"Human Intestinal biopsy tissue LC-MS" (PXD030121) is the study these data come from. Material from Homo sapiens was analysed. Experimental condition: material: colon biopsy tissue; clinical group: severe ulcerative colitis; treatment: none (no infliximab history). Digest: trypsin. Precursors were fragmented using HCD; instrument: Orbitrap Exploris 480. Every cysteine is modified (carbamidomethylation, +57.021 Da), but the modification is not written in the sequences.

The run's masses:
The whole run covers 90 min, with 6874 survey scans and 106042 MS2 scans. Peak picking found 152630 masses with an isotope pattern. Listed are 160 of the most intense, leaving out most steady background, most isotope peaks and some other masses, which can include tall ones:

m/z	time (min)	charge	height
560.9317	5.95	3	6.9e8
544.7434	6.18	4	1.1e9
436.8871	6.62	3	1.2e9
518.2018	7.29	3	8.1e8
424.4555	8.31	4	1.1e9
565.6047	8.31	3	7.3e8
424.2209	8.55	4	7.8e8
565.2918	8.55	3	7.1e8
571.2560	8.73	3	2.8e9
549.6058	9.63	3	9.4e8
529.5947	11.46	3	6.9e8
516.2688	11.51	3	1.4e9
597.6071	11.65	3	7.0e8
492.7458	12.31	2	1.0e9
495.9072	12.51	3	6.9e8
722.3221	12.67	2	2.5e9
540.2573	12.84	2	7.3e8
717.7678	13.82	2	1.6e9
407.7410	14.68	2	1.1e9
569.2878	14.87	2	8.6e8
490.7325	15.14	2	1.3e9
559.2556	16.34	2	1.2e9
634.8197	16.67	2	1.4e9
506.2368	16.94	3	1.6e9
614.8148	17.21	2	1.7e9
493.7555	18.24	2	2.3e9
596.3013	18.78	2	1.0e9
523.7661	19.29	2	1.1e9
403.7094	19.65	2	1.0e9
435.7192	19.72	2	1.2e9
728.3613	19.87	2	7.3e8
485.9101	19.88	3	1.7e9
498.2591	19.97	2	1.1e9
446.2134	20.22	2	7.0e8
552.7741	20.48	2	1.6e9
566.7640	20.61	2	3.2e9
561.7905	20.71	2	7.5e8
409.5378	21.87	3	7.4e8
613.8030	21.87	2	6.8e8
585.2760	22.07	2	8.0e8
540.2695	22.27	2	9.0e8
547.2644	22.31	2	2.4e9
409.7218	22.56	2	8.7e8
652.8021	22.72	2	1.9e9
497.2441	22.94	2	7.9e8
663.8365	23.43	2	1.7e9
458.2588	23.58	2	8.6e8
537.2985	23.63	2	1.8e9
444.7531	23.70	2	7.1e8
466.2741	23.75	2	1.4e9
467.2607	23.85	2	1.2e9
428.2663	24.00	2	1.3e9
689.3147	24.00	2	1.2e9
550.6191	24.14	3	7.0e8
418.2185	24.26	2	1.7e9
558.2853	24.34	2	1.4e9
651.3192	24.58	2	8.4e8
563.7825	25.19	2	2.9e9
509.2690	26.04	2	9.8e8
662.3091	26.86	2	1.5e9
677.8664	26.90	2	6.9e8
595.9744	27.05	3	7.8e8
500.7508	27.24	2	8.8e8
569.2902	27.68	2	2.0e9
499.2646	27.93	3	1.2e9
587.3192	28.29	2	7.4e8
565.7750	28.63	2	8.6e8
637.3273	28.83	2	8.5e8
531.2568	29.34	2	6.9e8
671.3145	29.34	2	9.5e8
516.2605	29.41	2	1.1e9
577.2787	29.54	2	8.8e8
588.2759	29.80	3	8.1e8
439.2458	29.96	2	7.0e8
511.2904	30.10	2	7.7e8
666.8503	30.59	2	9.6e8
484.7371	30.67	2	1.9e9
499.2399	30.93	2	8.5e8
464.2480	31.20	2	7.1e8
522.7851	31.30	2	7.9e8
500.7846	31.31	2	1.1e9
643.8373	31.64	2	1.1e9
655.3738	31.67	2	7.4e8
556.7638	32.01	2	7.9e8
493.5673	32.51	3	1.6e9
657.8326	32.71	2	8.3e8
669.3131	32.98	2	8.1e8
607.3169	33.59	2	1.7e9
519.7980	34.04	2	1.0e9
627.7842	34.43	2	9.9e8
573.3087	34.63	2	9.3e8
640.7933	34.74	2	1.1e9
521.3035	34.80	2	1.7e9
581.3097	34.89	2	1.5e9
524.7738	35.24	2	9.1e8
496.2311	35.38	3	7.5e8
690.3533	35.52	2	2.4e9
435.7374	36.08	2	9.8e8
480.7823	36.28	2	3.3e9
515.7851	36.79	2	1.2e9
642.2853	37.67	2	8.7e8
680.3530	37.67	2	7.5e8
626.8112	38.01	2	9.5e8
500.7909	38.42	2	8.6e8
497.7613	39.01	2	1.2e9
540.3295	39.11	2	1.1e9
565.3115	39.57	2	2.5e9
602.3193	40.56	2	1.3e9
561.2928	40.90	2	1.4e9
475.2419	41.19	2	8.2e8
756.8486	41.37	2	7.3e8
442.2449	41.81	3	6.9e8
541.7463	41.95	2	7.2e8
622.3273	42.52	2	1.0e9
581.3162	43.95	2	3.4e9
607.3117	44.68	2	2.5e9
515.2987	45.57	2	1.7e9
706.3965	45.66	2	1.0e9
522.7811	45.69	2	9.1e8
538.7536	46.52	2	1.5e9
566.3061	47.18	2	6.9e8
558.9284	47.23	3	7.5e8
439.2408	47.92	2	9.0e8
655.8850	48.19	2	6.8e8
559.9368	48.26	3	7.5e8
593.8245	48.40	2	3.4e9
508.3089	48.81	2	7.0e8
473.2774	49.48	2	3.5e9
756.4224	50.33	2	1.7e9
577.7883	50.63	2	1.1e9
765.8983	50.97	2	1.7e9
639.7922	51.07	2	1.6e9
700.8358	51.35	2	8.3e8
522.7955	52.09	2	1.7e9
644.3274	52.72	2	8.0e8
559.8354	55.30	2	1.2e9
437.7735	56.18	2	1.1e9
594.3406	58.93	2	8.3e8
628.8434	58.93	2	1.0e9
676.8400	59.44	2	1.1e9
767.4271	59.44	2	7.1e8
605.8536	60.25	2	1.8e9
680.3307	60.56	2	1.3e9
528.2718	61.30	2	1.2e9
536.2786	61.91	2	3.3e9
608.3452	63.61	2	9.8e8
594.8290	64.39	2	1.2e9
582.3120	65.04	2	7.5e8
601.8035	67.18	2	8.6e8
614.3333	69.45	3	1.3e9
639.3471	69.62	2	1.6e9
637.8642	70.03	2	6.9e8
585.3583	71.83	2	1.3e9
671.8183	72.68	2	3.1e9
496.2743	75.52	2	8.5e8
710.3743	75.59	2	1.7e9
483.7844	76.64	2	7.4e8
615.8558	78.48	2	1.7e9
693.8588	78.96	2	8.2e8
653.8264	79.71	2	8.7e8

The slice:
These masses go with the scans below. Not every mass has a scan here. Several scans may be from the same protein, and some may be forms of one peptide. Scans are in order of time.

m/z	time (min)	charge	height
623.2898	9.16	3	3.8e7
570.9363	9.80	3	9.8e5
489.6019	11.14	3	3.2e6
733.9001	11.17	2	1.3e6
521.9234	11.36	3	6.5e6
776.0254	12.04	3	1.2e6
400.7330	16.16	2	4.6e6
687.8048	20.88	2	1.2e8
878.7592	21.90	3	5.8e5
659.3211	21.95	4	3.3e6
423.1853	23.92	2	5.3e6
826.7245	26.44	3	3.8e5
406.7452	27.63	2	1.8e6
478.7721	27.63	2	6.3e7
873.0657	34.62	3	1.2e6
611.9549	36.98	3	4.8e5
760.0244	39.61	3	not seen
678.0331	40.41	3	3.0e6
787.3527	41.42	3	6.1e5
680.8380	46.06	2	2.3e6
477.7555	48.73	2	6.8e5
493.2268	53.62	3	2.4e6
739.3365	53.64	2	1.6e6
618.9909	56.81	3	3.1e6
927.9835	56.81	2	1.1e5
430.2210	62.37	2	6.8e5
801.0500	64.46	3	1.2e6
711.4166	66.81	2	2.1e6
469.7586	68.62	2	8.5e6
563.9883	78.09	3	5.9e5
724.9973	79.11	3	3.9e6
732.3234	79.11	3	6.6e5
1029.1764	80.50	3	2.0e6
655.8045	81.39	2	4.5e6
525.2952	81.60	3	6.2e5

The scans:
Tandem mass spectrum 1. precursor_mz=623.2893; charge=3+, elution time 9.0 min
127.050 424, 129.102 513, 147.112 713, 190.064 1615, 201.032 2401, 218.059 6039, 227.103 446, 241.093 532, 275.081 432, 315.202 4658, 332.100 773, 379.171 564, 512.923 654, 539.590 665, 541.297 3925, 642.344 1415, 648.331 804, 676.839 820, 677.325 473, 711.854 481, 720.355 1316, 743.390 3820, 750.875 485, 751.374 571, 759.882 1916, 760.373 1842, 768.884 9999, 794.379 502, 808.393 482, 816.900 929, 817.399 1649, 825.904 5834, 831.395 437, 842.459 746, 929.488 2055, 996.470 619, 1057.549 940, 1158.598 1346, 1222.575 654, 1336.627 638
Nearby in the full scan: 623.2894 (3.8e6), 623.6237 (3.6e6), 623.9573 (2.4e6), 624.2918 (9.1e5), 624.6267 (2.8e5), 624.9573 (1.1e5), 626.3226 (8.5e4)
Likeliest peptide: GCNPSGHTQSVTTPEPAK
Match probability: 0.99
From: Breast carcinoma-amplified sequence 1 (BCAS1, O75363)
What each peak is:
y1-H2O	129.102
y1	147.112
a2	190.064
b2	218.059
int PE	227.103
int CN	275.081
y3	315.202
b3	332.100
int PSGH	379.171
y15+++	512.923
y5	541.297
y6	642.344
y12++	648.331
y13++	676.839
y14++	720.355
y7	743.390
y15-H2O++	759.882
y15-NH3++	760.373
y15++	768.884
y16-H2O++	816.900
y16-NH3++	817.399
y16++	825.904
y8	842.459
y9	929.488
y10	1057.549
y11	1158.598

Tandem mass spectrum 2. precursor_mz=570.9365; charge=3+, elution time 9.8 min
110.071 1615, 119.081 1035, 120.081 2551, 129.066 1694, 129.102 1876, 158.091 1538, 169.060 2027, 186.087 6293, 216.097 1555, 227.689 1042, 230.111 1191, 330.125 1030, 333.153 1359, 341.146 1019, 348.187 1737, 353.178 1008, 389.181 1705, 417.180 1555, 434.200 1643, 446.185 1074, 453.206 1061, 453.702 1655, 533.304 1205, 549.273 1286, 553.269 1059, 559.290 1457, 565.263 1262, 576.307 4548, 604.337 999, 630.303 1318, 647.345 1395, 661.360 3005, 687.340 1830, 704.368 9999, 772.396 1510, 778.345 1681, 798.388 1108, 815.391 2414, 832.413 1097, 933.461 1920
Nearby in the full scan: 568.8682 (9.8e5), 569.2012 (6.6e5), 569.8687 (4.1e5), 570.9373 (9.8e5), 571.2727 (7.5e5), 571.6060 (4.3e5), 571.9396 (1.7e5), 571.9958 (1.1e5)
Likeliest peptide: ANFTSQETQGAGK(carb)NSK
Match probability: 0.90
From: Breast carcinoma-amplified sequence 1 (BCAS1, O75363)
What each peak is:
immonium F	120.081
int GA	129.066
y1-H2O	129.102
a2	158.091
b2-NH3	169.060
b2	186.087
int SQ	216.097
int TQ	230.111
b3	333.153
y3	348.187
b4-NH3	417.180
b4	434.200
int TSQE	446.185
y5-NH3	559.290
precursor-NH3+++	565.263
y5	576.307
y12-H2O++	630.303
y6	647.345
y7-NH3	687.340
y7	704.368
b7	778.345
y8-NH3	815.391
y8	832.413
y9	933.461

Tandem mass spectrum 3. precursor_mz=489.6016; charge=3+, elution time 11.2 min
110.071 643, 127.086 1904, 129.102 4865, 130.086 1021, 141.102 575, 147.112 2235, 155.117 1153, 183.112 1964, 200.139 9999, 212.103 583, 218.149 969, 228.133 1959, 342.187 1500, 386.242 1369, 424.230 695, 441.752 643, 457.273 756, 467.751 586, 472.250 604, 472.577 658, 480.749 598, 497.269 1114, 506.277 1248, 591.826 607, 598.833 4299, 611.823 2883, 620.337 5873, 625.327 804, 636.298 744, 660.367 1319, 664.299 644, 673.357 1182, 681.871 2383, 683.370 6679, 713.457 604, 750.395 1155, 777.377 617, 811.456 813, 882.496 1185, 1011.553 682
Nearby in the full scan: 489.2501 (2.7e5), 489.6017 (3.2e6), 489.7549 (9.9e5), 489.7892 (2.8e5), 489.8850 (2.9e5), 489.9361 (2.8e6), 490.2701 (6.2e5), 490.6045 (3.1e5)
Likeliest peptide: NLGK(carb)EAKPEAPAAK
Match probability: 0.90
From: Breast carcinoma-amplified sequence 1 (BCAS1, O75363)
What each peak is:
y1-H2O	129.102
y1-NH3	130.086
y1	147.112
a2	200.139
y2	218.149
b2	228.133
y7++	342.187
y4	386.242
y9++	441.752
y5	457.273
y10-H2O++	497.269
y10++	506.277
y11++	591.826
y12-NH3++	611.823
y12++	620.337
b12++	625.327
y7	683.370
y8	811.456
y9	882.496
y10	1011.553

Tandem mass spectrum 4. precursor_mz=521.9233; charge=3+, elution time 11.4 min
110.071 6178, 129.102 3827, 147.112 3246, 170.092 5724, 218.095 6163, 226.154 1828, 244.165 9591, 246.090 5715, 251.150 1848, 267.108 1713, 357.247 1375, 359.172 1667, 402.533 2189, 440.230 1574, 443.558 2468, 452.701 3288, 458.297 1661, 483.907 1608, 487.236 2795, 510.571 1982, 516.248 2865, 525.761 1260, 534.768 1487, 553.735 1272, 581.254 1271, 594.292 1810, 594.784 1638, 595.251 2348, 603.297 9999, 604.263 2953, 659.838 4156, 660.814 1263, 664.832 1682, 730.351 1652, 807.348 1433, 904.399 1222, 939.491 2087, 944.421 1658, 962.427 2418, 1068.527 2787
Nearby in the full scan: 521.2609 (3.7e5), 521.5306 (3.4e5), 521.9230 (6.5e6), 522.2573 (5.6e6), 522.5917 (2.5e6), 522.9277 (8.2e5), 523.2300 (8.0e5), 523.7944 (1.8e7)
Likeliest peptide: NMIHETNEHTLPK
Match probability: 0.99
From: Biogenesis of lysosome-related organelles complex 1 subunit 5 (BLOC1S5, Q8TDH9)
What each peak is:
immonium H	110.071
y1-H2O	129.102
y1	147.112
a2	218.095
y2-H2O	226.154
y2	244.165
b2	246.090
int IH	251.150
int HE	267.108
y3	357.247
b3	359.172
y10+++	402.533
y11+++	440.230
y4	458.297
y12+++	483.907
precursor-NH3+++	516.248
y9-H2O++	525.761
y9++	534.768
b9++	553.735
y10-H2O++	594.292
y10-NH3++	594.784
b10-H2O++	595.251
y10++	603.297
b10++	604.263
y11++	659.838
y8	939.491
y9	1068.527

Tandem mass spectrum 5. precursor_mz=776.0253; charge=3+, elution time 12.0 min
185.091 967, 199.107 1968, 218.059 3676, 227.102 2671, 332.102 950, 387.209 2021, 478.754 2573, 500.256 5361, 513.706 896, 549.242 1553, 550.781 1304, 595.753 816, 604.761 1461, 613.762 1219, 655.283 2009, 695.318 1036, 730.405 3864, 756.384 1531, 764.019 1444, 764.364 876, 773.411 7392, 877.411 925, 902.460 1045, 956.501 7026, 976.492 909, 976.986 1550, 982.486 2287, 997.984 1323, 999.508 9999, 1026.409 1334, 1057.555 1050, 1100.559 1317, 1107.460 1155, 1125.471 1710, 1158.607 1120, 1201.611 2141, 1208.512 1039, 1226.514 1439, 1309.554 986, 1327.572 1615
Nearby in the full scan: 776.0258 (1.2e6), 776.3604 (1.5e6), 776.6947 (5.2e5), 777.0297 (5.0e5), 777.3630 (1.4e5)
Likeliest peptide: GCNPSGHTQSVTTPEPAK(carb)EGTK
Match probability: 0.40
From: Breast carcinoma-amplified sequence 1 (BCAS1, O75363), if the peptide is right
What each peak is:
int PS	185.091
int TP	199.107
b2	218.059
int PE	227.102
b3	332.102
y7++	387.209
y9++	500.256
b10++	513.706
y10++	550.781
b12-H2O++	604.761
b12++	613.762
b13-H2O++	655.283
y7-NH3	756.384
y7	773.411
y8	902.460
y9-NH3	982.486
y19++	997.984
y9	999.508
b10	1026.409
y10	1100.559
b11-H2O	1107.460
b11	1125.471
y11	1201.611
b12-H2O	1208.512
b12	1226.514
b13-H2O	1309.554
b13	1327.572

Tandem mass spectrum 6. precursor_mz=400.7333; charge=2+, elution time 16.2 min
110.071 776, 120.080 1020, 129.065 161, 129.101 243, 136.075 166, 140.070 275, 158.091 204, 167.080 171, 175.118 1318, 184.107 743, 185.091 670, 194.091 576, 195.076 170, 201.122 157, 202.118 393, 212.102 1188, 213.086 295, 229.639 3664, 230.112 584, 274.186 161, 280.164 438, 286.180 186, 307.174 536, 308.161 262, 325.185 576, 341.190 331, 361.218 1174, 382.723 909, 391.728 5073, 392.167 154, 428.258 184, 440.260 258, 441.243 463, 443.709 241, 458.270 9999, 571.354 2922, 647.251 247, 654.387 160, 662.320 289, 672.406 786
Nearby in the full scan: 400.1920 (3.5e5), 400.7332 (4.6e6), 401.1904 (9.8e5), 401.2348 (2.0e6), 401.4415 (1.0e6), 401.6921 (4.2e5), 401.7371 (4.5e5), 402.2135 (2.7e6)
Likeliest peptide: QTLPSVR
Match probability: 0.99
From: Actin-binding protein WASF2 (WASF2, Q9Y6W5)
What each peak is:
y1-NH3	158.091
int PS-H2O	167.080
y1	175.118
int PS	185.091
a2	202.118
b2-H2O	212.102
b2-NH3	213.086
y4++	229.639
b2	230.112
y2	274.186
y5++	286.180
b3-H2O	325.185
y3	361.218
precursor-H2O++	391.728
y4-H2O	440.260
y4-NH3	441.243
y4	458.270
y5	571.354
y6-H2O	654.387
y6	672.406

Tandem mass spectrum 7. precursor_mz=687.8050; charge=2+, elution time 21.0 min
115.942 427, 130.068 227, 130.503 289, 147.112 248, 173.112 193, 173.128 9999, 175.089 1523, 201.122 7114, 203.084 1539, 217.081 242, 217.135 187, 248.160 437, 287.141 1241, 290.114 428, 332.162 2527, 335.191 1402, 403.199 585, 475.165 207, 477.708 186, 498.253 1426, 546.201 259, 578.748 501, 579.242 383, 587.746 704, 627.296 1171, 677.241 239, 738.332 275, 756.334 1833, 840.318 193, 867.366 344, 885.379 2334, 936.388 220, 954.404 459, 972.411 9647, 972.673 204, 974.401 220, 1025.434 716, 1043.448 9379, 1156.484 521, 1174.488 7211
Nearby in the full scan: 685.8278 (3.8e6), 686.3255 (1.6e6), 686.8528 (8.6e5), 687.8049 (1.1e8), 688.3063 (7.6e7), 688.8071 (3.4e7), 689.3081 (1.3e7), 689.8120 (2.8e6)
Likeliest peptide: SLMASEEEYSTK
Match probability: 0.99
From: Isoform 2 of Tropomyosin beta chain (TPM2, P07951-2) (or a close relative)
What each peak is:
y1	147.112
a2	173.128
int MA-CO	175.089
b2	201.122
int MA	203.084
int SE	217.081
y2	248.160
int MAS	290.114
b3	332.162
y3	335.191
b4	403.199
int SEEE	475.165
y8-H2O++	477.708
y4	498.253
y10-H2O++	578.748
y10++	587.746
y5	627.296
y6-H2O	738.332
y6	756.334
y7-H2O	867.366
y7	885.379
y8-H2O	954.404
y8	972.411
y9-H2O	1025.434
y9	1043.448
y10-H2O	1156.484
y10	1174.488

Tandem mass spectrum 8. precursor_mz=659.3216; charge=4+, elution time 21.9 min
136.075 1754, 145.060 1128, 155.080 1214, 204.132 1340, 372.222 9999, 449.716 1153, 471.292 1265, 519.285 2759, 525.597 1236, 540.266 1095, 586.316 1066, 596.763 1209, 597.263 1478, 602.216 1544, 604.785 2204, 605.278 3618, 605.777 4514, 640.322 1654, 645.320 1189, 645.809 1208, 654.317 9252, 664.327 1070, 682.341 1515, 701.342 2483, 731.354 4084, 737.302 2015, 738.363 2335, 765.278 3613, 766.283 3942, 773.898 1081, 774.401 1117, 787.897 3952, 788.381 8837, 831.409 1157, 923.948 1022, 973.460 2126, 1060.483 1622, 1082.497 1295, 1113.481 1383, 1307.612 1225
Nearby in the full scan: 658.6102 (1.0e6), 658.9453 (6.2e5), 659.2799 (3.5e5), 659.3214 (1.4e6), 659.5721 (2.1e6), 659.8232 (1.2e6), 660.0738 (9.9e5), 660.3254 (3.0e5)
Likeliest peptide: RAEHQDKVDEVPGLSGQSDDVPAGK
Match probability: 0.99
From: Breast carcinoma-amplified sequence 1 (BCAS1, O75363)
What each peak is:
int SG	145.060
int PG	155.080
y2	204.132
y4	372.222
y9-H2O++	449.716
y5	471.292
b14+++	525.597
b9++	540.266
y6	586.316
b10++	604.785
b5-NH3	605.278
b18+++	645.320
b11-NH3++	645.809
b11++	654.317
y14++	664.327
y7	701.342
b13++	731.354
b14++	787.897
y8	788.381
b15++	831.409
b17++	923.948
y10	973.460
y11	1060.483
b20++	1082.497
b11	1307.612

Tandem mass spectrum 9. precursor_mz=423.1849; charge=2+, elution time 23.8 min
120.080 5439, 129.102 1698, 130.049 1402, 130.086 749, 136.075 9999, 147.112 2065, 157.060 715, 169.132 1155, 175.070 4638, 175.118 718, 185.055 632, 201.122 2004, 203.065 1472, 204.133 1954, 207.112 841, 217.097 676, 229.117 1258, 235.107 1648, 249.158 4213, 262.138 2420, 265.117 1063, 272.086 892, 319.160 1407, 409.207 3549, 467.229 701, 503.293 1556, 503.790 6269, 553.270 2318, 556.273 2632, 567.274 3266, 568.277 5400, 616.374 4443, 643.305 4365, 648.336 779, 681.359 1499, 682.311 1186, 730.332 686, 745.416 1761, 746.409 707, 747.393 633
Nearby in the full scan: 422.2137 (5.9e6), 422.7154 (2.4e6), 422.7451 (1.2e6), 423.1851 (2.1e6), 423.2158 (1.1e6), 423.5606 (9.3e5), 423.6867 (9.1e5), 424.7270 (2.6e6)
Likeliest peptide: DSSFFDK
Match probability: 0.99
From: Breast carcinoma-amplified sequence 1 (BCAS1, O75363)
What each peak is:
immonium F	120.080
y1-H2O	129.102
y1-NH3	130.086
y1	147.112
a2	175.070
b2-H2O	185.055
b2	203.065
y2	262.138
b3-H2O	272.086
y3	409.207
y4	556.273
y5	643.305
y6	730.332

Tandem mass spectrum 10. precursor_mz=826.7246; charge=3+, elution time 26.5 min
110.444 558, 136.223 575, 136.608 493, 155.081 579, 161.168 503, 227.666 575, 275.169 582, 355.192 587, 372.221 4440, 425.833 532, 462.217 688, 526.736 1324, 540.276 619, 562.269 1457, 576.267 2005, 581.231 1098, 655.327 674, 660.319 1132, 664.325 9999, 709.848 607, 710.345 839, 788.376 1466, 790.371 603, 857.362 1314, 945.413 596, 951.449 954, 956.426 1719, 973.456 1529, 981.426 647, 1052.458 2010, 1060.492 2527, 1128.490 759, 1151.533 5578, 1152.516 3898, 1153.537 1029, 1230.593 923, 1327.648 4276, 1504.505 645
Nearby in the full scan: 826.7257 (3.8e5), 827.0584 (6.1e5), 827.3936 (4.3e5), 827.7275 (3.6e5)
Compared with scan 8, the neutral mass is about 156.11 Da lighter. Recurring here: scan 8's y4, y8, y10, y11 and y14++. Moved by the same mass, divided by the ion's charge: scan 8's b9++ to 462.217 (b8++ here), b10++ to 526.736 (b9++ here), b11++ to 576.267 (b10++ here), b14++ to 709.848 (b13++ here).
Likeliest peptide: AEHQDKVDEVPGLSGQSDDVPAGK
Match probability: 0.90
From: Breast carcinoma-amplified sequence 1 (BCAS1, O75363)
What each peak is:
int PG	155.081
y3	275.169
y4-NH3	355.192
y4	372.221
b8++	462.217
b9++	526.736
int PGLSGQ	540.276
b10++	576.267
b5	581.231
y14-H2O++	655.327
y14++	664.325
b13++	709.848
b13++ 13C	710.345
y8	788.376
b7-H2O	790.371
y10-NH3	956.426
y10	973.456
b9	1052.458
y11	1060.492
b10	1151.533
y13	1230.593
y14	1327.648

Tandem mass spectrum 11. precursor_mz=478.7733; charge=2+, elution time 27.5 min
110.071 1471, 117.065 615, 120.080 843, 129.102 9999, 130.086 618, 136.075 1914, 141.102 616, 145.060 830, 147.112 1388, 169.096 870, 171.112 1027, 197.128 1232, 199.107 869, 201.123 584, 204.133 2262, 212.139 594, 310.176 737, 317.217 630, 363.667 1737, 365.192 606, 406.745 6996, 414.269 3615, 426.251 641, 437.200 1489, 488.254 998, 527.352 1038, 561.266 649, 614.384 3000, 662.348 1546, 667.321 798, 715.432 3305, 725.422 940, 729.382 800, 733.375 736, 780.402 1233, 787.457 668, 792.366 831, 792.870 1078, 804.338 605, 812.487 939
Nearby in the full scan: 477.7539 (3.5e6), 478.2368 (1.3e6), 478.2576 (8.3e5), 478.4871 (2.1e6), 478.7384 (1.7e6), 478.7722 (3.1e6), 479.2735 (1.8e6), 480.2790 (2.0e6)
Likeliest peptide: SGPTSLPLGK
Match probability: 0.99
From: Breast carcinoma-amplified sequence 1 (BCAS1, O75363)
What each peak is:
a2	117.065
y1-H2O	129.102
y1-NH3	130.086
b2	145.060
y1	147.112
int LG	171.112
int PT	199.107
int SL	201.123
y2	204.133
y3	317.217
y8++	406.745
y4	414.269
y9-H2O++	426.251
y5	527.352
y6	614.384
y7	715.432
y8	812.487

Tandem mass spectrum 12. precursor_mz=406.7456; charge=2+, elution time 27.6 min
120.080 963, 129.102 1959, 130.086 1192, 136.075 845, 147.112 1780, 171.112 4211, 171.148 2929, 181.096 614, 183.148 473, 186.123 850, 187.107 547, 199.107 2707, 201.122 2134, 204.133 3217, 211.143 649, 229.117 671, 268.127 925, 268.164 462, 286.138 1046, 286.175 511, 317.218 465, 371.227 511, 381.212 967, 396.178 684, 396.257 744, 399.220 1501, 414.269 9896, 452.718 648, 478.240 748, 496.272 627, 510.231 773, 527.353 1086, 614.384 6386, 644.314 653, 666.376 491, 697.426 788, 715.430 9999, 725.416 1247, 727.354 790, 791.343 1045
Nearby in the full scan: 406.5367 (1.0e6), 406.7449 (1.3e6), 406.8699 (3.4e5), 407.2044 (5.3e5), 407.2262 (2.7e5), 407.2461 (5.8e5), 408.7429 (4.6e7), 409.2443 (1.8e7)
Relative to scan 11, this peptide measures about 144.06 Da lighter. The two peak together, so the shorter may have broken off the longer in the ion source. The peaks in common include that scan's y1, y2, y3, y4, y5, y6 and y7.
Likeliest peptide: PTSLPLGK
Match probability: 0.99
From: Breast carcinoma-amplified sequence 1 (BCAS1, O75363)
What each peak is:
y1-H2O	129.102
y1-NH3	130.086
y1	147.112
a2	171.112
b2-H2O	181.096
int LP-CO	183.148
y2-H2O	186.123
y2-NH3	187.107
b2	199.107
int SL	201.122
y2	204.133
int LP	211.143
b3-H2O	268.127
int PLG	268.164
b3	286.138
y3	317.218
a4	371.227
b4-H2O	381.212
y4-H2O	396.257
b4	399.220
y4	414.269
b5	496.272
y5	527.353
y6	614.384
b7	666.376
y7-H2O	697.426
y7	715.430

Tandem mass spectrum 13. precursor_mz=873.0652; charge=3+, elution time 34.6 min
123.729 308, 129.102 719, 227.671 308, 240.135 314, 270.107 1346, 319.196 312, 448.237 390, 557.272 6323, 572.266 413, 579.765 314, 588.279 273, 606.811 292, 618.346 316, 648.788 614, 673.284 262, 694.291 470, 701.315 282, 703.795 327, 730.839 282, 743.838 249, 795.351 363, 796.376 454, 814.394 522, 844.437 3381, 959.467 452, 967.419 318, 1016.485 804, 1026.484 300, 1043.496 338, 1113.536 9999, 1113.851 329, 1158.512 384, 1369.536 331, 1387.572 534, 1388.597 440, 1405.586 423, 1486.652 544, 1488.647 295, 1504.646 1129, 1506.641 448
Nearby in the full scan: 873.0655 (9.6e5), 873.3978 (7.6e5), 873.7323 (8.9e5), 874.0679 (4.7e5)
Likeliest peptide: EKEGQELGTADCSVPGDPEGLETAK
Match probability: 0.99
From: Breast carcinoma-amplified sequence 1 (BCAS1, O75363)
What each peak is:
y1-H2O	129.102
b2-H2O	240.135
int PGD	270.107
y3	319.196
y4	448.237
y11++	557.272
b5	572.266
b11++	579.765
y12++	606.811
y6	618.346
b13-H2O++	694.291
b6	701.315
b7-H2O	796.376
b7	814.394
y8	844.437
y9	959.467
y10	1016.485
b10-NH3	1026.484
b10	1043.496
y11	1113.536
b11	1158.512
b13-H2O	1387.572
b13	1405.586
b14-H2O	1486.652
b14	1504.646

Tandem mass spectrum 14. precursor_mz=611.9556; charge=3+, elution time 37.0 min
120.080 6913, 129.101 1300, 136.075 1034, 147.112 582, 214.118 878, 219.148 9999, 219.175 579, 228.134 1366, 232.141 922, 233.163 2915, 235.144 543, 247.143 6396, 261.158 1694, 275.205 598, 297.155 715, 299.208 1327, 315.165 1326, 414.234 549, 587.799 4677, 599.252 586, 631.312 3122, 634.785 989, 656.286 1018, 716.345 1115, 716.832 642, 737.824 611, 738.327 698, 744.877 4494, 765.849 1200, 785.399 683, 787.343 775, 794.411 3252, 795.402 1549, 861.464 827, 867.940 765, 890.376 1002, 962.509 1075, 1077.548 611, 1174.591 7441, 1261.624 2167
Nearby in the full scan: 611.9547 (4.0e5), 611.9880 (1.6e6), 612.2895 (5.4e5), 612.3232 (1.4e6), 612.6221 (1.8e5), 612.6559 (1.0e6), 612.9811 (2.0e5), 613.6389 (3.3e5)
Likeliest peptide: FIVYSYK(carb)YQHDDGR
Match probability: 0.40
From: Glia maturation factor beta (GMFB, P60983), if the peptide is right
What each peak is:
immonium F	120.080
immonium Y	136.075
y2	232.141
a2	233.163
b2	261.158
y5	599.252
y10++	656.286
y11++	737.824
y11++ 13C	738.327
y12++	787.343
y7	890.376

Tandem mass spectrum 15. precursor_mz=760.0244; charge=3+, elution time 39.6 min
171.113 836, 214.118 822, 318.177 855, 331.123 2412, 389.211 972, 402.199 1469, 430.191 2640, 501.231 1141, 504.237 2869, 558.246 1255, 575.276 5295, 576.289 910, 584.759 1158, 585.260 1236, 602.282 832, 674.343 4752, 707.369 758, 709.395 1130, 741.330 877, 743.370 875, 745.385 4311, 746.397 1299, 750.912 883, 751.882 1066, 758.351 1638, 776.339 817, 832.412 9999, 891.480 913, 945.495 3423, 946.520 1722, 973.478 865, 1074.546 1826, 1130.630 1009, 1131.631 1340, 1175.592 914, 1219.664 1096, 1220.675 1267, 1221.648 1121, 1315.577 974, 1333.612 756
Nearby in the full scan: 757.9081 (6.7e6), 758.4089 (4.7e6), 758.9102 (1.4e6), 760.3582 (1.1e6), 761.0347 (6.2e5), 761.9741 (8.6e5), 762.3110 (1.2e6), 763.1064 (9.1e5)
Likeliest peptide: TDNVATSSPETTEISAVADANGK
Match probability: 0.99
From: Breast carcinoma-amplified sequence 1 (BCAS1, O75363)
What each peak is:
int VA	171.113
int NV	214.118
y3	318.177
b3	331.123
y4	389.211
a4	402.199
b4	430.191
b5	501.231
y5	504.237
y6-NH3	558.246
y6	575.276
b6-NH3	585.260
b6	602.282
y7	674.343
y8	745.385
b8	776.339
y9	832.412
y10	945.495
y11	1074.546
y12	1175.592
b13-H2O	1315.577

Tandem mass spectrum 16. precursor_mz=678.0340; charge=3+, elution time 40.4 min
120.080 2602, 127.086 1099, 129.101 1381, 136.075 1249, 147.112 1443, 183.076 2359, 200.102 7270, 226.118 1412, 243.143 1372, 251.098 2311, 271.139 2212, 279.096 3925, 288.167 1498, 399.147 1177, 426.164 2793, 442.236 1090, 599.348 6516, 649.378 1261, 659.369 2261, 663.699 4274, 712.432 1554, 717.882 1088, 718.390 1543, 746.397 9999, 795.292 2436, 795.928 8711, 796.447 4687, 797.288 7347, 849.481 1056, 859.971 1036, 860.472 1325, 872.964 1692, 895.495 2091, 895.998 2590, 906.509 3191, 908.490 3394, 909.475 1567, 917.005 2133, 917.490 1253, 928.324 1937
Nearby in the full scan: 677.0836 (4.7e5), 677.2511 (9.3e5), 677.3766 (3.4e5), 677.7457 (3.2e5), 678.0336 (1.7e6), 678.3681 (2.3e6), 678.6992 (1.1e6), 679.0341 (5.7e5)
Likeliest peptide: not identified

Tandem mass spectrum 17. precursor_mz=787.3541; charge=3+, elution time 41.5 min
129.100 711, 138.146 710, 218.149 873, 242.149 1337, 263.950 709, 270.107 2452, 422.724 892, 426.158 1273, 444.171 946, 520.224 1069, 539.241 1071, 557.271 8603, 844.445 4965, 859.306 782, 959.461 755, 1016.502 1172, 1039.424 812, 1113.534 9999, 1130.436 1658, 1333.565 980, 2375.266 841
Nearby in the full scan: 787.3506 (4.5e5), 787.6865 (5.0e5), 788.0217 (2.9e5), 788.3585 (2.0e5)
Relative to scan 13, this peptide measures about 257.13 Da lighter. Shared peaks include that scan's y8, y9, y10, y11 and y11++. Moved by the same mass: scan 13's b6 to 444.171 (b4 here).
Likeliest peptide: EGQELGTADCSVPGDPEGLETAK
Match probability: 0.90
From: Breast carcinoma-amplified sequence 1 (BCAS1, O75363)
What each peak is:
y1-H2O	129.100
y2	218.149
int PGD	270.107
y8++	422.724
b4-H2O	426.158
b4	444.171
b5-H2O	539.241
y11++	557.271
y8	844.445
y9	959.461
y10	1016.502
y11	1113.534
b11-H2O	1130.436

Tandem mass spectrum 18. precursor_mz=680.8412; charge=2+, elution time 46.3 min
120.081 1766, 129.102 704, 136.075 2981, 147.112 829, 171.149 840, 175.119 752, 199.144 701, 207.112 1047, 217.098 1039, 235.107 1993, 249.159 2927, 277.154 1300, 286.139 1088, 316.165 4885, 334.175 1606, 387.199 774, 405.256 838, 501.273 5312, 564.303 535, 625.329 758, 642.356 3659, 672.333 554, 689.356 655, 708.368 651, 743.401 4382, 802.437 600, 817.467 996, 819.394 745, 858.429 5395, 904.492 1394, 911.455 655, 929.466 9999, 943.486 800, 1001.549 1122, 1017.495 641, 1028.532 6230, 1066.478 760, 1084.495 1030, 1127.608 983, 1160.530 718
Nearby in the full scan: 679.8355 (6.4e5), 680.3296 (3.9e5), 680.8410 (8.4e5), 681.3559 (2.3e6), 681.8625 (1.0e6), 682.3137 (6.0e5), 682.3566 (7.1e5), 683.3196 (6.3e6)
Likeliest peptide: none found

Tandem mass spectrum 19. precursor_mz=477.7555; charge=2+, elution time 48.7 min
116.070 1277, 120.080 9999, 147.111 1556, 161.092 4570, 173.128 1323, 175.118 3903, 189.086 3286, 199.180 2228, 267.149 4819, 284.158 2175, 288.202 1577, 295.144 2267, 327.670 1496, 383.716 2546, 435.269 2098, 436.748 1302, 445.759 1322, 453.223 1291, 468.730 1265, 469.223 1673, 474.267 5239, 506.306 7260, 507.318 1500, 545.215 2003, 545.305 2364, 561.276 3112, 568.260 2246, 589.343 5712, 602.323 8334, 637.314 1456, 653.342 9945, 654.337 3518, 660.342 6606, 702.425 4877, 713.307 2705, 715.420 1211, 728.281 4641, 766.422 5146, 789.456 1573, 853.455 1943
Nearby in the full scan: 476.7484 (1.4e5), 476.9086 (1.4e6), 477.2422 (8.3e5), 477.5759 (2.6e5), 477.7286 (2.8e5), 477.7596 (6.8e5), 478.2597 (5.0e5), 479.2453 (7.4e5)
Likeliest peptide: TSLM(ox)AFLR
Match probability: 0.99
From: Breast carcinoma-amplified sequence 1 (BCAS1, O75363)
What each peak is:
immonium F	120.080
a2	161.092
y1	175.118
b2	189.086
b3-H2O	284.158
y2	288.202
y6++	383.716
y3	435.269
precursor-CH4SO++	445.759
y4	506.306
y5-CH4SO	589.343
y5	653.342
y6-CH4SO	702.425
y6	766.422
y7-CH4SO	789.456
y7	853.455
Likely co-fragmented peptide: MGPAMGPALGAGIER/3 at m/z 476.57, with y4 474.267, y5 545.305, y6 602.323, b8 713.307

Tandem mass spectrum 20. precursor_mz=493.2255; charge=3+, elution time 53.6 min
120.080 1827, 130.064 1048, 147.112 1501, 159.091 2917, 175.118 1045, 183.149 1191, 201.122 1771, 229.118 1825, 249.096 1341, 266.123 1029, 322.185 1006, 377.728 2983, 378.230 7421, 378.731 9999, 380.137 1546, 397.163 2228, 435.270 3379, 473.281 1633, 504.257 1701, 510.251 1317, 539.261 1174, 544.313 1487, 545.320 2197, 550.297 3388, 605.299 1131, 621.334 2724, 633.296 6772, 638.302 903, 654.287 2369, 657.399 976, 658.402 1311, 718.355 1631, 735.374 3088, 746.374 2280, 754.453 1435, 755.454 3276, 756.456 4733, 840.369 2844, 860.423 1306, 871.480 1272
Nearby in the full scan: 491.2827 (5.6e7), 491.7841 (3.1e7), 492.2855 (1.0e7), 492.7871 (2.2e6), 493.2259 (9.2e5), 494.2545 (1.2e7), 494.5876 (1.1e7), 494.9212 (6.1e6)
Likeliest peptide: QHMLQWDNFMK
Match probability: 0.99
From: Biogenesis of lysosome-related organelles complex 1 subunit 5 (BLOC1S5, Q8TDH9)
What each peak is:
immonium F	120.080
y1	147.112
immonium W	159.091
b2-NH3	249.096
b2	266.123
b3-NH3	380.137
b3	397.163
b4	510.251
y4	539.261
b5	638.302
y5	654.287
y6	840.369

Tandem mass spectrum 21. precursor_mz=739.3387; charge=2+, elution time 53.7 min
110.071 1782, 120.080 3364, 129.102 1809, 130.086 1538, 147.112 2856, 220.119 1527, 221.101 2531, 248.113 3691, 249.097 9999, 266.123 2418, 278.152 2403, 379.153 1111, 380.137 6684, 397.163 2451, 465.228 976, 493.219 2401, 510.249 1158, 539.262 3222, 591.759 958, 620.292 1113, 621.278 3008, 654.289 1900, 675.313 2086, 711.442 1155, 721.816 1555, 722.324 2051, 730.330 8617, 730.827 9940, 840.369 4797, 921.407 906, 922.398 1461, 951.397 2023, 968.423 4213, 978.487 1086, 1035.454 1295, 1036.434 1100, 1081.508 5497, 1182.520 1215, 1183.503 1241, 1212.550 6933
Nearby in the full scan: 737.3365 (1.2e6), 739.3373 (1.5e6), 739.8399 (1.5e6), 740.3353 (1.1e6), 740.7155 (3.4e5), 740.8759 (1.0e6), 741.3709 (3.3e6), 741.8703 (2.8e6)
The same neutral mass as scan 20, at another charge and at about the same time. The peaks in common include that scan's b2, b3, b4, y1, y4, y5 and y6.
Likeliest peptide: QHMLQWDNFMK
Match probability: 0.99
From: Biogenesis of lysosome-related organelles complex 1 subunit 5 (BLOC1S5, Q8TDH9)
What each peak is:
immonium H	110.071
immonium F	120.080
y1-H2O	129.102
y1-NH3	130.086
y1	147.112
b2-H2O	248.113
b2-NH3	249.097
b2	266.123
y2	278.152
b3-H2O	379.153
b3-NH3	380.137
b3	397.163
b4-NH3	493.219
b4	510.249
y4	539.262
b9-H2O++	591.759
b5-H2O	620.292
b5-NH3	621.278
y5	654.289
y10++	675.313
precursor-H2O++	730.330
precursor-NH3++	730.827
y6	840.369
b7-H2O	921.407
y7-NH3	951.397
y7	968.423
b8-NH3	1036.434
y8	1081.508
b9-H2O	1182.520
b9-NH3	1183.503
y9	1212.550

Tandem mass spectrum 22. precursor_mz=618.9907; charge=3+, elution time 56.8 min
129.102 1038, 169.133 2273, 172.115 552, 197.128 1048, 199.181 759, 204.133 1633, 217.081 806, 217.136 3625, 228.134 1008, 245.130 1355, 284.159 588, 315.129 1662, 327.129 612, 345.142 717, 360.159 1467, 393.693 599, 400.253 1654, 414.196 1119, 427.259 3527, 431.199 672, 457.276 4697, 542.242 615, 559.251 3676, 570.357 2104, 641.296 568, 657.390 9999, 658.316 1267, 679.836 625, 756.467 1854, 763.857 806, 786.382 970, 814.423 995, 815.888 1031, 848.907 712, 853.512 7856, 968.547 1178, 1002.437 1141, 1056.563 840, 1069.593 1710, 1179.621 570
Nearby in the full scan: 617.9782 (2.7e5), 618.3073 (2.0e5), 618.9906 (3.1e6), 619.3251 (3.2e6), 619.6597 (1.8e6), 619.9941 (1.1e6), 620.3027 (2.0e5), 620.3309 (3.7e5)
Likeliest peptide: MLDAQVQTDPVSIGPVGK
Match probability: 0.99
From: Breast carcinoma-amplified sequence 1 (BCAS1, O75363)
What each peak is:
y1-H2O	129.102
int PV-CO	169.133
int PV	197.128
y2	204.133
int TD	217.081
a2	217.136
int QV	228.134
b2	245.130
int PVS	284.159
int DAQ	315.129
int QTD-H2O	327.129
int QTD	345.142
b3	360.159
y4	400.253
int DAQV	414.196
y9++	427.259
b4	431.199
y5	457.276
b5	559.251
y6	570.357
b6-NH3	641.296
y7	657.390
b6	658.316
y8	756.467
b7	786.382
y9	853.512
y10	968.547
b9	1002.437
y11	1069.593
y12-H2O	1179.621

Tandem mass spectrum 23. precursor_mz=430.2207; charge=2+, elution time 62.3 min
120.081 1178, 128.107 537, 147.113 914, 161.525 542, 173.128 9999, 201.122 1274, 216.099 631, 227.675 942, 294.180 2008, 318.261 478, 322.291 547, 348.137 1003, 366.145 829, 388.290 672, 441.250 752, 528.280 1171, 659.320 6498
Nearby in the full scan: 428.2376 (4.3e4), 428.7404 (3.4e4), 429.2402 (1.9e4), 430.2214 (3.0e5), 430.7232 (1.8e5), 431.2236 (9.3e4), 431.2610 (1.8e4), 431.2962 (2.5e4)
Likeliest peptide: SIMSFFK
Match probability: 0.99
From: Breast carcinoma-amplified sequence 1 (BCAS1, O75363)
What each peak is:
immonium F	120.081
y1	147.113
a2	173.128
b2	201.122
y2	294.180
int MSF-H2O	348.137
int MSF	366.145
y3	441.250
y4	528.280
y5	659.320

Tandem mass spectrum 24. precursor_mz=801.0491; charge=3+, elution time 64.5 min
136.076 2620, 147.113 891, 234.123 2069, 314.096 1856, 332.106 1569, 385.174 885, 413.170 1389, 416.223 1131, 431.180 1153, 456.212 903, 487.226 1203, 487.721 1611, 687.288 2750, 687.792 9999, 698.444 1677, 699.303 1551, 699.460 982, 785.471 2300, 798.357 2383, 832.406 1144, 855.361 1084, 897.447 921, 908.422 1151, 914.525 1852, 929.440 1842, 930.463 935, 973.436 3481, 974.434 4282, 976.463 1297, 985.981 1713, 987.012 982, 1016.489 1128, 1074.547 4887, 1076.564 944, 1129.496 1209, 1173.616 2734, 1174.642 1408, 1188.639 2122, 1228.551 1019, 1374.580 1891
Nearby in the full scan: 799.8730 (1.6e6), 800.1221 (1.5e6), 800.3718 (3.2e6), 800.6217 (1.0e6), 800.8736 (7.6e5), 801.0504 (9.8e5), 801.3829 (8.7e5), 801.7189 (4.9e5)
Likeliest peptide: EDSVPTGAEENVVCESPVEIIK
Match probability: 0.90
From: Breast carcinoma-amplified sequence 1 (BCAS1, O75363)
What each peak is:
y1	147.113
b3-H2O	314.096
b3	332.106
b4-H2O	413.170
b4	431.180
y6	698.444
y7	785.471
y8	914.525
y18++	985.981
y9	1074.547
y10	1173.616
b12	1228.551

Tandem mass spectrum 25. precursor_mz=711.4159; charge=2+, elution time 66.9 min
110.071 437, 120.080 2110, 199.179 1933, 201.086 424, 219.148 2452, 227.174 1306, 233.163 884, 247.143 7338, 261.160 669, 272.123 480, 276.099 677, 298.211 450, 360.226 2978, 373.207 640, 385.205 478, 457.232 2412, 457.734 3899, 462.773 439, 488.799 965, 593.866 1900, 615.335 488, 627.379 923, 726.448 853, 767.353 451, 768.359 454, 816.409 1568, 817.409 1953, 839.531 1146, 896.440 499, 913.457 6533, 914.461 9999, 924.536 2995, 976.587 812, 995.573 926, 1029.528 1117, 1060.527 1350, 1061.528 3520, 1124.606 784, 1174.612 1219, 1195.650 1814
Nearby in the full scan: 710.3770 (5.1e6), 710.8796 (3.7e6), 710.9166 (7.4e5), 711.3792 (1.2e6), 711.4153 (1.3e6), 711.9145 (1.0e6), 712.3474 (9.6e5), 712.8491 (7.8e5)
Likeliest peptide: LLAEAPLVLEPEK
Match probability: 0.99
From: Adhesion G protein-coupled receptor E2 (ADGRE2, Q9UHX3)
What each peak is:
a2	199.179
b2	227.174
b3	298.211
y3	373.207
y8++	462.773
y5	615.335
y8	924.536
y9	995.573
y10	1124.606
y11	1195.650

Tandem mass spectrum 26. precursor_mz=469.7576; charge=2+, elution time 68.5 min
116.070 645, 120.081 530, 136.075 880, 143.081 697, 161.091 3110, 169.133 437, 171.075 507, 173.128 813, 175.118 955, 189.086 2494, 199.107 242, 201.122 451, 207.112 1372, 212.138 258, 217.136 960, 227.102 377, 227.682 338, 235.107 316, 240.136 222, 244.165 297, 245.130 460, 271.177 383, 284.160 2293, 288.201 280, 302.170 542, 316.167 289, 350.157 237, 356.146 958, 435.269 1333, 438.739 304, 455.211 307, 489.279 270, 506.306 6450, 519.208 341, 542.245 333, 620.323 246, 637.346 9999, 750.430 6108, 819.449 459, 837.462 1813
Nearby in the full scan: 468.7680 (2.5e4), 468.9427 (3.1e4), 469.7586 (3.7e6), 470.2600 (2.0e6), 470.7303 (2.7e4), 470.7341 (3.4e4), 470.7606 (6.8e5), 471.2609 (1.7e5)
Compared with scan 19, this peptide measures about 16.00 Da lighter. Recurring here: that scan's b2, y1, y2, y3 and y4. Moved by the same mass: scan 19's y5 to 637.346, y6 to 750.430, y7 to 837.462.
Likeliest peptide: TSLMAFLR
Match probability: 0.99
From: Breast carcinoma-amplified sequence 1 (BCAS1, O75363)
What each peak is:
immonium F	120.081
a2	161.091
b2-H2O	171.075
int SL-CO	173.128
y1	175.118
b2	189.086
int SL	201.122
int LM-CO	217.136
int LM	245.130
y2-NH3	271.177
b3-H2O	284.160
y2	288.201
b3	302.170
int LMA	316.167
y3	435.269
y4-NH3	489.279
y4	506.306
y5-NH3	620.323
y5	637.346
y6	750.430
y7-H2O	819.449
y7	837.462

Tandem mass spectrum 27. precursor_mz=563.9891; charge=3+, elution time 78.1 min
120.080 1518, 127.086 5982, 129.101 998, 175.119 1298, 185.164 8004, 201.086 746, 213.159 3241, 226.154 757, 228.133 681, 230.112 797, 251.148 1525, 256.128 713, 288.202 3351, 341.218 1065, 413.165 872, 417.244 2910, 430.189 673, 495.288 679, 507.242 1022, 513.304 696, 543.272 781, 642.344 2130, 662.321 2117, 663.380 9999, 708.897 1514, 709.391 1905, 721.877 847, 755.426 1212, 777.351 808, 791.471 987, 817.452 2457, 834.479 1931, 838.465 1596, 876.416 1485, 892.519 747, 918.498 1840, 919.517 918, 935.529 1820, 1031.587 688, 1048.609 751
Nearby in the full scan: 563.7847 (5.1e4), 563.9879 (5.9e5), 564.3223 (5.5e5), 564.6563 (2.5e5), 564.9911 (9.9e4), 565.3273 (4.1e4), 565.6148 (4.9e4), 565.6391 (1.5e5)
Likeliest peptide: LVQTAELTK(carb)VFEIR
Match probability: 0.90
From: Glia maturation factor beta (GMFB, P60983) (or a close relative)
What each peak is:
immonium F	120.080
y1	175.119
a2	185.164
int AE	201.086
b2	213.159
int VQ	228.133
int QT	230.112
y2	288.202
b3	341.218
y3	417.244
int QTAE	430.189
b5-H2O	495.288
b5	513.304
b6	642.344
y5	663.380
b7	755.426
y6-NH3	817.452
y6	834.479
b8-H2O	838.465
y7-NH3	918.498
y7	935.529
y8-NH3	1031.587
y8	1048.609

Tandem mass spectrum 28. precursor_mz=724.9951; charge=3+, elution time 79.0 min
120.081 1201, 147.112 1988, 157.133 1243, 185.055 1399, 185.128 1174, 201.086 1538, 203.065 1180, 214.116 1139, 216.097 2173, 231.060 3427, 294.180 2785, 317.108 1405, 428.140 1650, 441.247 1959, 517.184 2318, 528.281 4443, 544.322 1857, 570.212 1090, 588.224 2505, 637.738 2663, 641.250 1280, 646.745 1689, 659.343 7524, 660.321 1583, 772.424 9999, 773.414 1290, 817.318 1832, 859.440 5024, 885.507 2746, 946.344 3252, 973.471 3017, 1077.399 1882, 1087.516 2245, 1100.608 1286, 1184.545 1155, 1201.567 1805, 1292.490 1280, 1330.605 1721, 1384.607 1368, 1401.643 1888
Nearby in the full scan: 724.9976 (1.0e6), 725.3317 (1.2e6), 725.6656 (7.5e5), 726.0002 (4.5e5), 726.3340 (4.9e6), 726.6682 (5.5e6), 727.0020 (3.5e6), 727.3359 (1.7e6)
Relative to scan 23, this peptide measures about 1313.54 Da heavier. Recurring here: scan 23's y1, y2, y3 and y4.
Likeliest peptide: DDSQAAAIAENNNSIMSFFK
Match probability: 0.99
From: Breast carcinoma-amplified sequence 1 (BCAS1, O75363)
What each peak is:
immonium F	120.081
y1	147.112
int AI-CO	157.133
int AI	185.128
int AE	201.086
a2	203.065
int AAA	214.116
int SQ	216.097
b2	231.060
y2	294.180
b4-H2O	428.140
y3	441.247
b5	517.184
y4	528.281
b6-H2O	570.212
b6	588.224
b7-H2O	641.250
y7	859.440
y8	973.471
y9	1087.516
y10-NH3	1184.545
y10	1201.567
y11	1330.605
y12-NH3	1384.607
y12	1401.643

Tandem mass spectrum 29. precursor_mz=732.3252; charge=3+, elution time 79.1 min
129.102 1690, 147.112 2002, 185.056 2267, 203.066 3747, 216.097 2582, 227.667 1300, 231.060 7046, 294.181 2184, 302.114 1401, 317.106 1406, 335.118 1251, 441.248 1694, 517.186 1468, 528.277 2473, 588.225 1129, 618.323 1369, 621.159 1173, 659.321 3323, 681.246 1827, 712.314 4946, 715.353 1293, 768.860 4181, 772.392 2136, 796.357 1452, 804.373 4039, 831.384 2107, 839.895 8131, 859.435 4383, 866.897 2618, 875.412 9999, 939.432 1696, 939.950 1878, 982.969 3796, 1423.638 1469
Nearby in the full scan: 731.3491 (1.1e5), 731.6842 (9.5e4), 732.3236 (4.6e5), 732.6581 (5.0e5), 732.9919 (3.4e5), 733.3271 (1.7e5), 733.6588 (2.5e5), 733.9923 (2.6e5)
Relative to scan 28, the neutral mass is about 21.99 Da heavier. Shared peaks include scan 28's b2, b5, b6, y1, y2, y3, y4 and y7. Shifted by that mass: that scan's y12 to 1423.638.
Likeliest peptide: DDSQAAAIAENNNSIMSFFK with a sodium ion in place of a proton (+21.982 Da) (unlocalised)
Match probability: 0.90
From: Breast carcinoma-amplified sequence 1 (BCAS1, O75363)
What each peak is:
y1-H2O	129.102
y1	147.112
a2	203.066
int SQ	216.097
b2	231.060
y2	294.181
y3	441.248
b5	517.186
y4	528.277
b6	588.225
y5	659.321
y12++	712.314
y13++	768.860
y6	772.392
y14++	804.373
y15-NH3++	831.384
y15++	839.895
y7	859.435
y16-NH3++	866.897
y16++	875.412
y17++	939.432
y18++	982.969
y12	1423.638

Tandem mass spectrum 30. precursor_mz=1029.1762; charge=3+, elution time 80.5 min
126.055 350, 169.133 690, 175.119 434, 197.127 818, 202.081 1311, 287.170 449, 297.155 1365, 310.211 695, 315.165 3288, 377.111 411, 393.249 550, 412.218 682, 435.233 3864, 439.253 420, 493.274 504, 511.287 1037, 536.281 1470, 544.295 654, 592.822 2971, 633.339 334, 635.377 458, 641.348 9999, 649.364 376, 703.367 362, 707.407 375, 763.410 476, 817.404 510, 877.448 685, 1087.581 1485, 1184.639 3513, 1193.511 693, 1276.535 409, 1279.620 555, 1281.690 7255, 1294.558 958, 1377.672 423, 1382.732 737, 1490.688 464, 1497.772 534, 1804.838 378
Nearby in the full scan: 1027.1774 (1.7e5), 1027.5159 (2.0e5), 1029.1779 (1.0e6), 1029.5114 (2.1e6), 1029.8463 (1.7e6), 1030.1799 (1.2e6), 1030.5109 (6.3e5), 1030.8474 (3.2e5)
Likeliest peptide: NSLPVPVLETYNTCDTPPPLNNLTPYR
Match probability: 0.99
From: Actin-binding protein WASF2 (WASF2, Q9Y6W5)
What each peak is:
int PV-CO	169.133
y1	175.119
int PV	197.127
b2	202.081
a3	287.170
b3-H2O	297.155
int LPV	310.211
b3	315.165
int TCD	377.111
int PVPV	393.249
b4	412.218
y3	435.233
int PVLE	439.253
b5-H2O	493.274
b5	511.287
y4	536.281
y9++	544.295
y10++	592.822
int PVPVLE	635.377
y11++	641.348
y5	649.364
int PVLETY	703.367
b7	707.407
y6	763.410
y7	877.448
y9	1087.581
y10	1184.639
y22-NH3++	1279.620
y11	1281.690
y24-NH3++	1377.672
y12	1382.732
y13	1497.772
b16	1804.838

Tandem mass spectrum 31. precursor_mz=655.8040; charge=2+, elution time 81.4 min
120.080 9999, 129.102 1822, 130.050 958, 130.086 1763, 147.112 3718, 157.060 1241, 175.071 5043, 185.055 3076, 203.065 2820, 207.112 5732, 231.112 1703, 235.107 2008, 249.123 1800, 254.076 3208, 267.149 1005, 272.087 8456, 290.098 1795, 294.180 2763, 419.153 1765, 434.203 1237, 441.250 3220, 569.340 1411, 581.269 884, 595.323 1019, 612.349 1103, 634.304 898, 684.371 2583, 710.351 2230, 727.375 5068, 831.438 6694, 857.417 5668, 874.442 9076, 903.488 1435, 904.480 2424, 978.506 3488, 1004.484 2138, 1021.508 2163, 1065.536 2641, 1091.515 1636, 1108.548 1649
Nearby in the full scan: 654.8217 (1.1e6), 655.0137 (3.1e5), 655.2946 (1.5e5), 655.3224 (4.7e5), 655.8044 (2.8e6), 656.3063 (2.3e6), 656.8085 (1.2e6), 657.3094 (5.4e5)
Compared with scan 9, the neutral mass is about 465.24 Da heavier. The peaks in common include scan 9's b2 and y1. Moved by the same mass: that scan's y2 to 727.375 (y5 here), y3 to 874.442 (y6 here), y4 to 1021.508 (y7 here), y5 to 1108.548 (y8 here).
Likeliest peptide: DSSFFDK(carb)FFK
Match probability: 0.90
From: Breast carcinoma-amplified sequence 1 (BCAS1, O75363)
What each peak is:
immonium F	120.080
y1-H2O	129.102
y1-NH3	130.086
y1	147.112
a2	175.071
b2-H2O	185.055
b2	203.065
int SF-CO	207.112
int SF	235.107
b3-H2O	272.087
b3	290.098
y2	294.180
b4-H2O	419.153
int FDK(carb)	434.203
y3	441.250
int FFDK(carb)	581.269
y4-NH3	595.323
y4	612.349
y5-NH3	710.351
y5	727.375
y6-NH3	857.417
y6	874.442
y7-NH3	1004.484
y7	1021.508
y8-NH3	1091.515
y8	1108.548

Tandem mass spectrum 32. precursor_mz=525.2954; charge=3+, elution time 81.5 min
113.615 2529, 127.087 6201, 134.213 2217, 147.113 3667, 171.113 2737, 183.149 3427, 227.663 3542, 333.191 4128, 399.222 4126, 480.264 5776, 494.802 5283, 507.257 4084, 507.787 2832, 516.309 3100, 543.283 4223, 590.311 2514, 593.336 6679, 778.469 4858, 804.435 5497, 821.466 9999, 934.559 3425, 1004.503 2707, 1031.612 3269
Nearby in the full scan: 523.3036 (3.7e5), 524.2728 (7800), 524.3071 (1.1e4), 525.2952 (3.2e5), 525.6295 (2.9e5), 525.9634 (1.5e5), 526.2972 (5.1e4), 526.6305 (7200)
Against scan 11, this peptide measures about 617.33 Da heavier. The peaks in common include that scan's y1. Moved by the same mass: that scan's y2 to 821.466 (y6 here), y3 to 934.559 (y7 here), y4 to 1031.612 (y8 here).
Likeliest peptide: SGPTSLPLGK(carb)LFWK
Match probability: 0.90
From: Breast carcinoma-amplified sequence 1 (BCAS1, O75363)
What each peak is:
y1	147.113
int LG	171.113
y2	333.191
y3	480.264
y8-NH3++	507.787
y8++	516.309
b6	543.283
y6-NH3	804.435
y6	821.466
y7	934.559
y8	1031.612

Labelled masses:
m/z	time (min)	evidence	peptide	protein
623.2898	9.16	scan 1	GCNPSGHTQSVTTPEPAK	BCAS1
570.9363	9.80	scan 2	ANFTSQETQGAGK(carb)NSK	BCAS1
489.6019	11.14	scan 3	NLGK(carb)EAKPEAPAAK	BCAS1
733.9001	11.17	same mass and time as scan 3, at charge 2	NLGK(carb)EAKPEAPAAK	BCAS1
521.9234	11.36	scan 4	NMIHETNEHTLPK	BLOC1S5
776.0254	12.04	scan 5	GCNPSGHTQSVTTPEPAK(carb)EGTK (only a guess)	BCAS1, if the peptide is right
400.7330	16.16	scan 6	QTLPSVR	WASF2
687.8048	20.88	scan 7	SLMASEEEYSTK	TPM2 (or a close relative)
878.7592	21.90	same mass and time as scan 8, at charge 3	RAEHQDKVDEVPGLSGQSDDVPAGK	BCAS1
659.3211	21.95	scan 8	RAEHQDKVDEVPGLSGQSDDVPAGK	BCAS1
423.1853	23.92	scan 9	DSSFFDK	BCAS1
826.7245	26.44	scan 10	AEHQDKVDEVPGLSGQSDDVPAGK	BCAS1
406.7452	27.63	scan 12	PTSLPLGK	BCAS1
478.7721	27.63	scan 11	SGPTSLPLGK	BCAS1
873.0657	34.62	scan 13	EKEGQELGTADCSVPGDPEGLETAK	BCAS1
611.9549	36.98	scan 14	FIVYSYK(carb)YQHDDGR (only a guess)	GMFB, if the peptide is right
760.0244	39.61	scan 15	TDNVATSSPETTEISAVADANGK	BCAS1
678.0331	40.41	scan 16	unknown	-
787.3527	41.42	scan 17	EGQELGTADCSVPGDPEGLETAK	BCAS1
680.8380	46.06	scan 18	unknown	-
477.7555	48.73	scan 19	TSLM(ox)AFLR	BCAS1
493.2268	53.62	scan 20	QHMLQWDNFMK	BLOC1S5
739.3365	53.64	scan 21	QHMLQWDNFMK	BLOC1S5
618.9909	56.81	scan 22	MLDAQVQTDPVSIGPVGK	BCAS1
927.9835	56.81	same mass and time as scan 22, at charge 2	MLDAQVQTDPVSIGPVGK	BCAS1
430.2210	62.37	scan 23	SIMSFFK	BCAS1
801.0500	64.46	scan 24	EDSVPTGAEENVVCESPVEIIK	BCAS1
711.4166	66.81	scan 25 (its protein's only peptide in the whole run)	LLAEAPLVLEPEK	ADGRE2 (rests on one peptide)
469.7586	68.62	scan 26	TSLMAFLR	BCAS1
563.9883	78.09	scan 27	LVQTAELTK(carb)VFEIR	GMFB (or a close relative)
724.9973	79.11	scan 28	DDSQAAAIAENNNSIMSFFK	BCAS1
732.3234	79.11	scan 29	DDSQAAAIAENNNSIMSFFK and a sodium ion in place of a proton (+21.982 Da), position not fixed by the fragments	BCAS1
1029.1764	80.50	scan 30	NSLPVPVLETYNTCDTPPPLNNLTPYR	WASF2
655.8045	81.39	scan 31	DSSFFDK(carb)FFK	BCAS1
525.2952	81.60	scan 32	SGPTSLPLGK(carb)LFWK	BCAS1

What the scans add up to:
- Scans 1, 2, 3, 8, 9, 10, 11, 12, 13, 15, 17, 19, 22, 23, 24, 26, 28, 29, 31 and 32: 18 peptides of Breast carcinoma-amplified sequence 1 (BCAS1, O75363). These scans cover residues 56-92, 190-199, 217-241, 248-292, 326-359, 366-379, 384-405, 441-448 and 565-582 of its 584 residues. Scan 5 may belong here too.
- Scans 4, 20 and 21: 2 peptides of Biogenesis of lysosome-related organelles complex 1 subunit 5 (BLOC1S5, Q8TDH9). These scans cover residues 81-93 and 140-150 of its 187 residues.
- Scans 6 and 30: 2 peptides of Actin-binding protein WASF2 (WASF2, Q9Y6W5). These scans cover residues 16-22 and 114-140 of its 498 residues.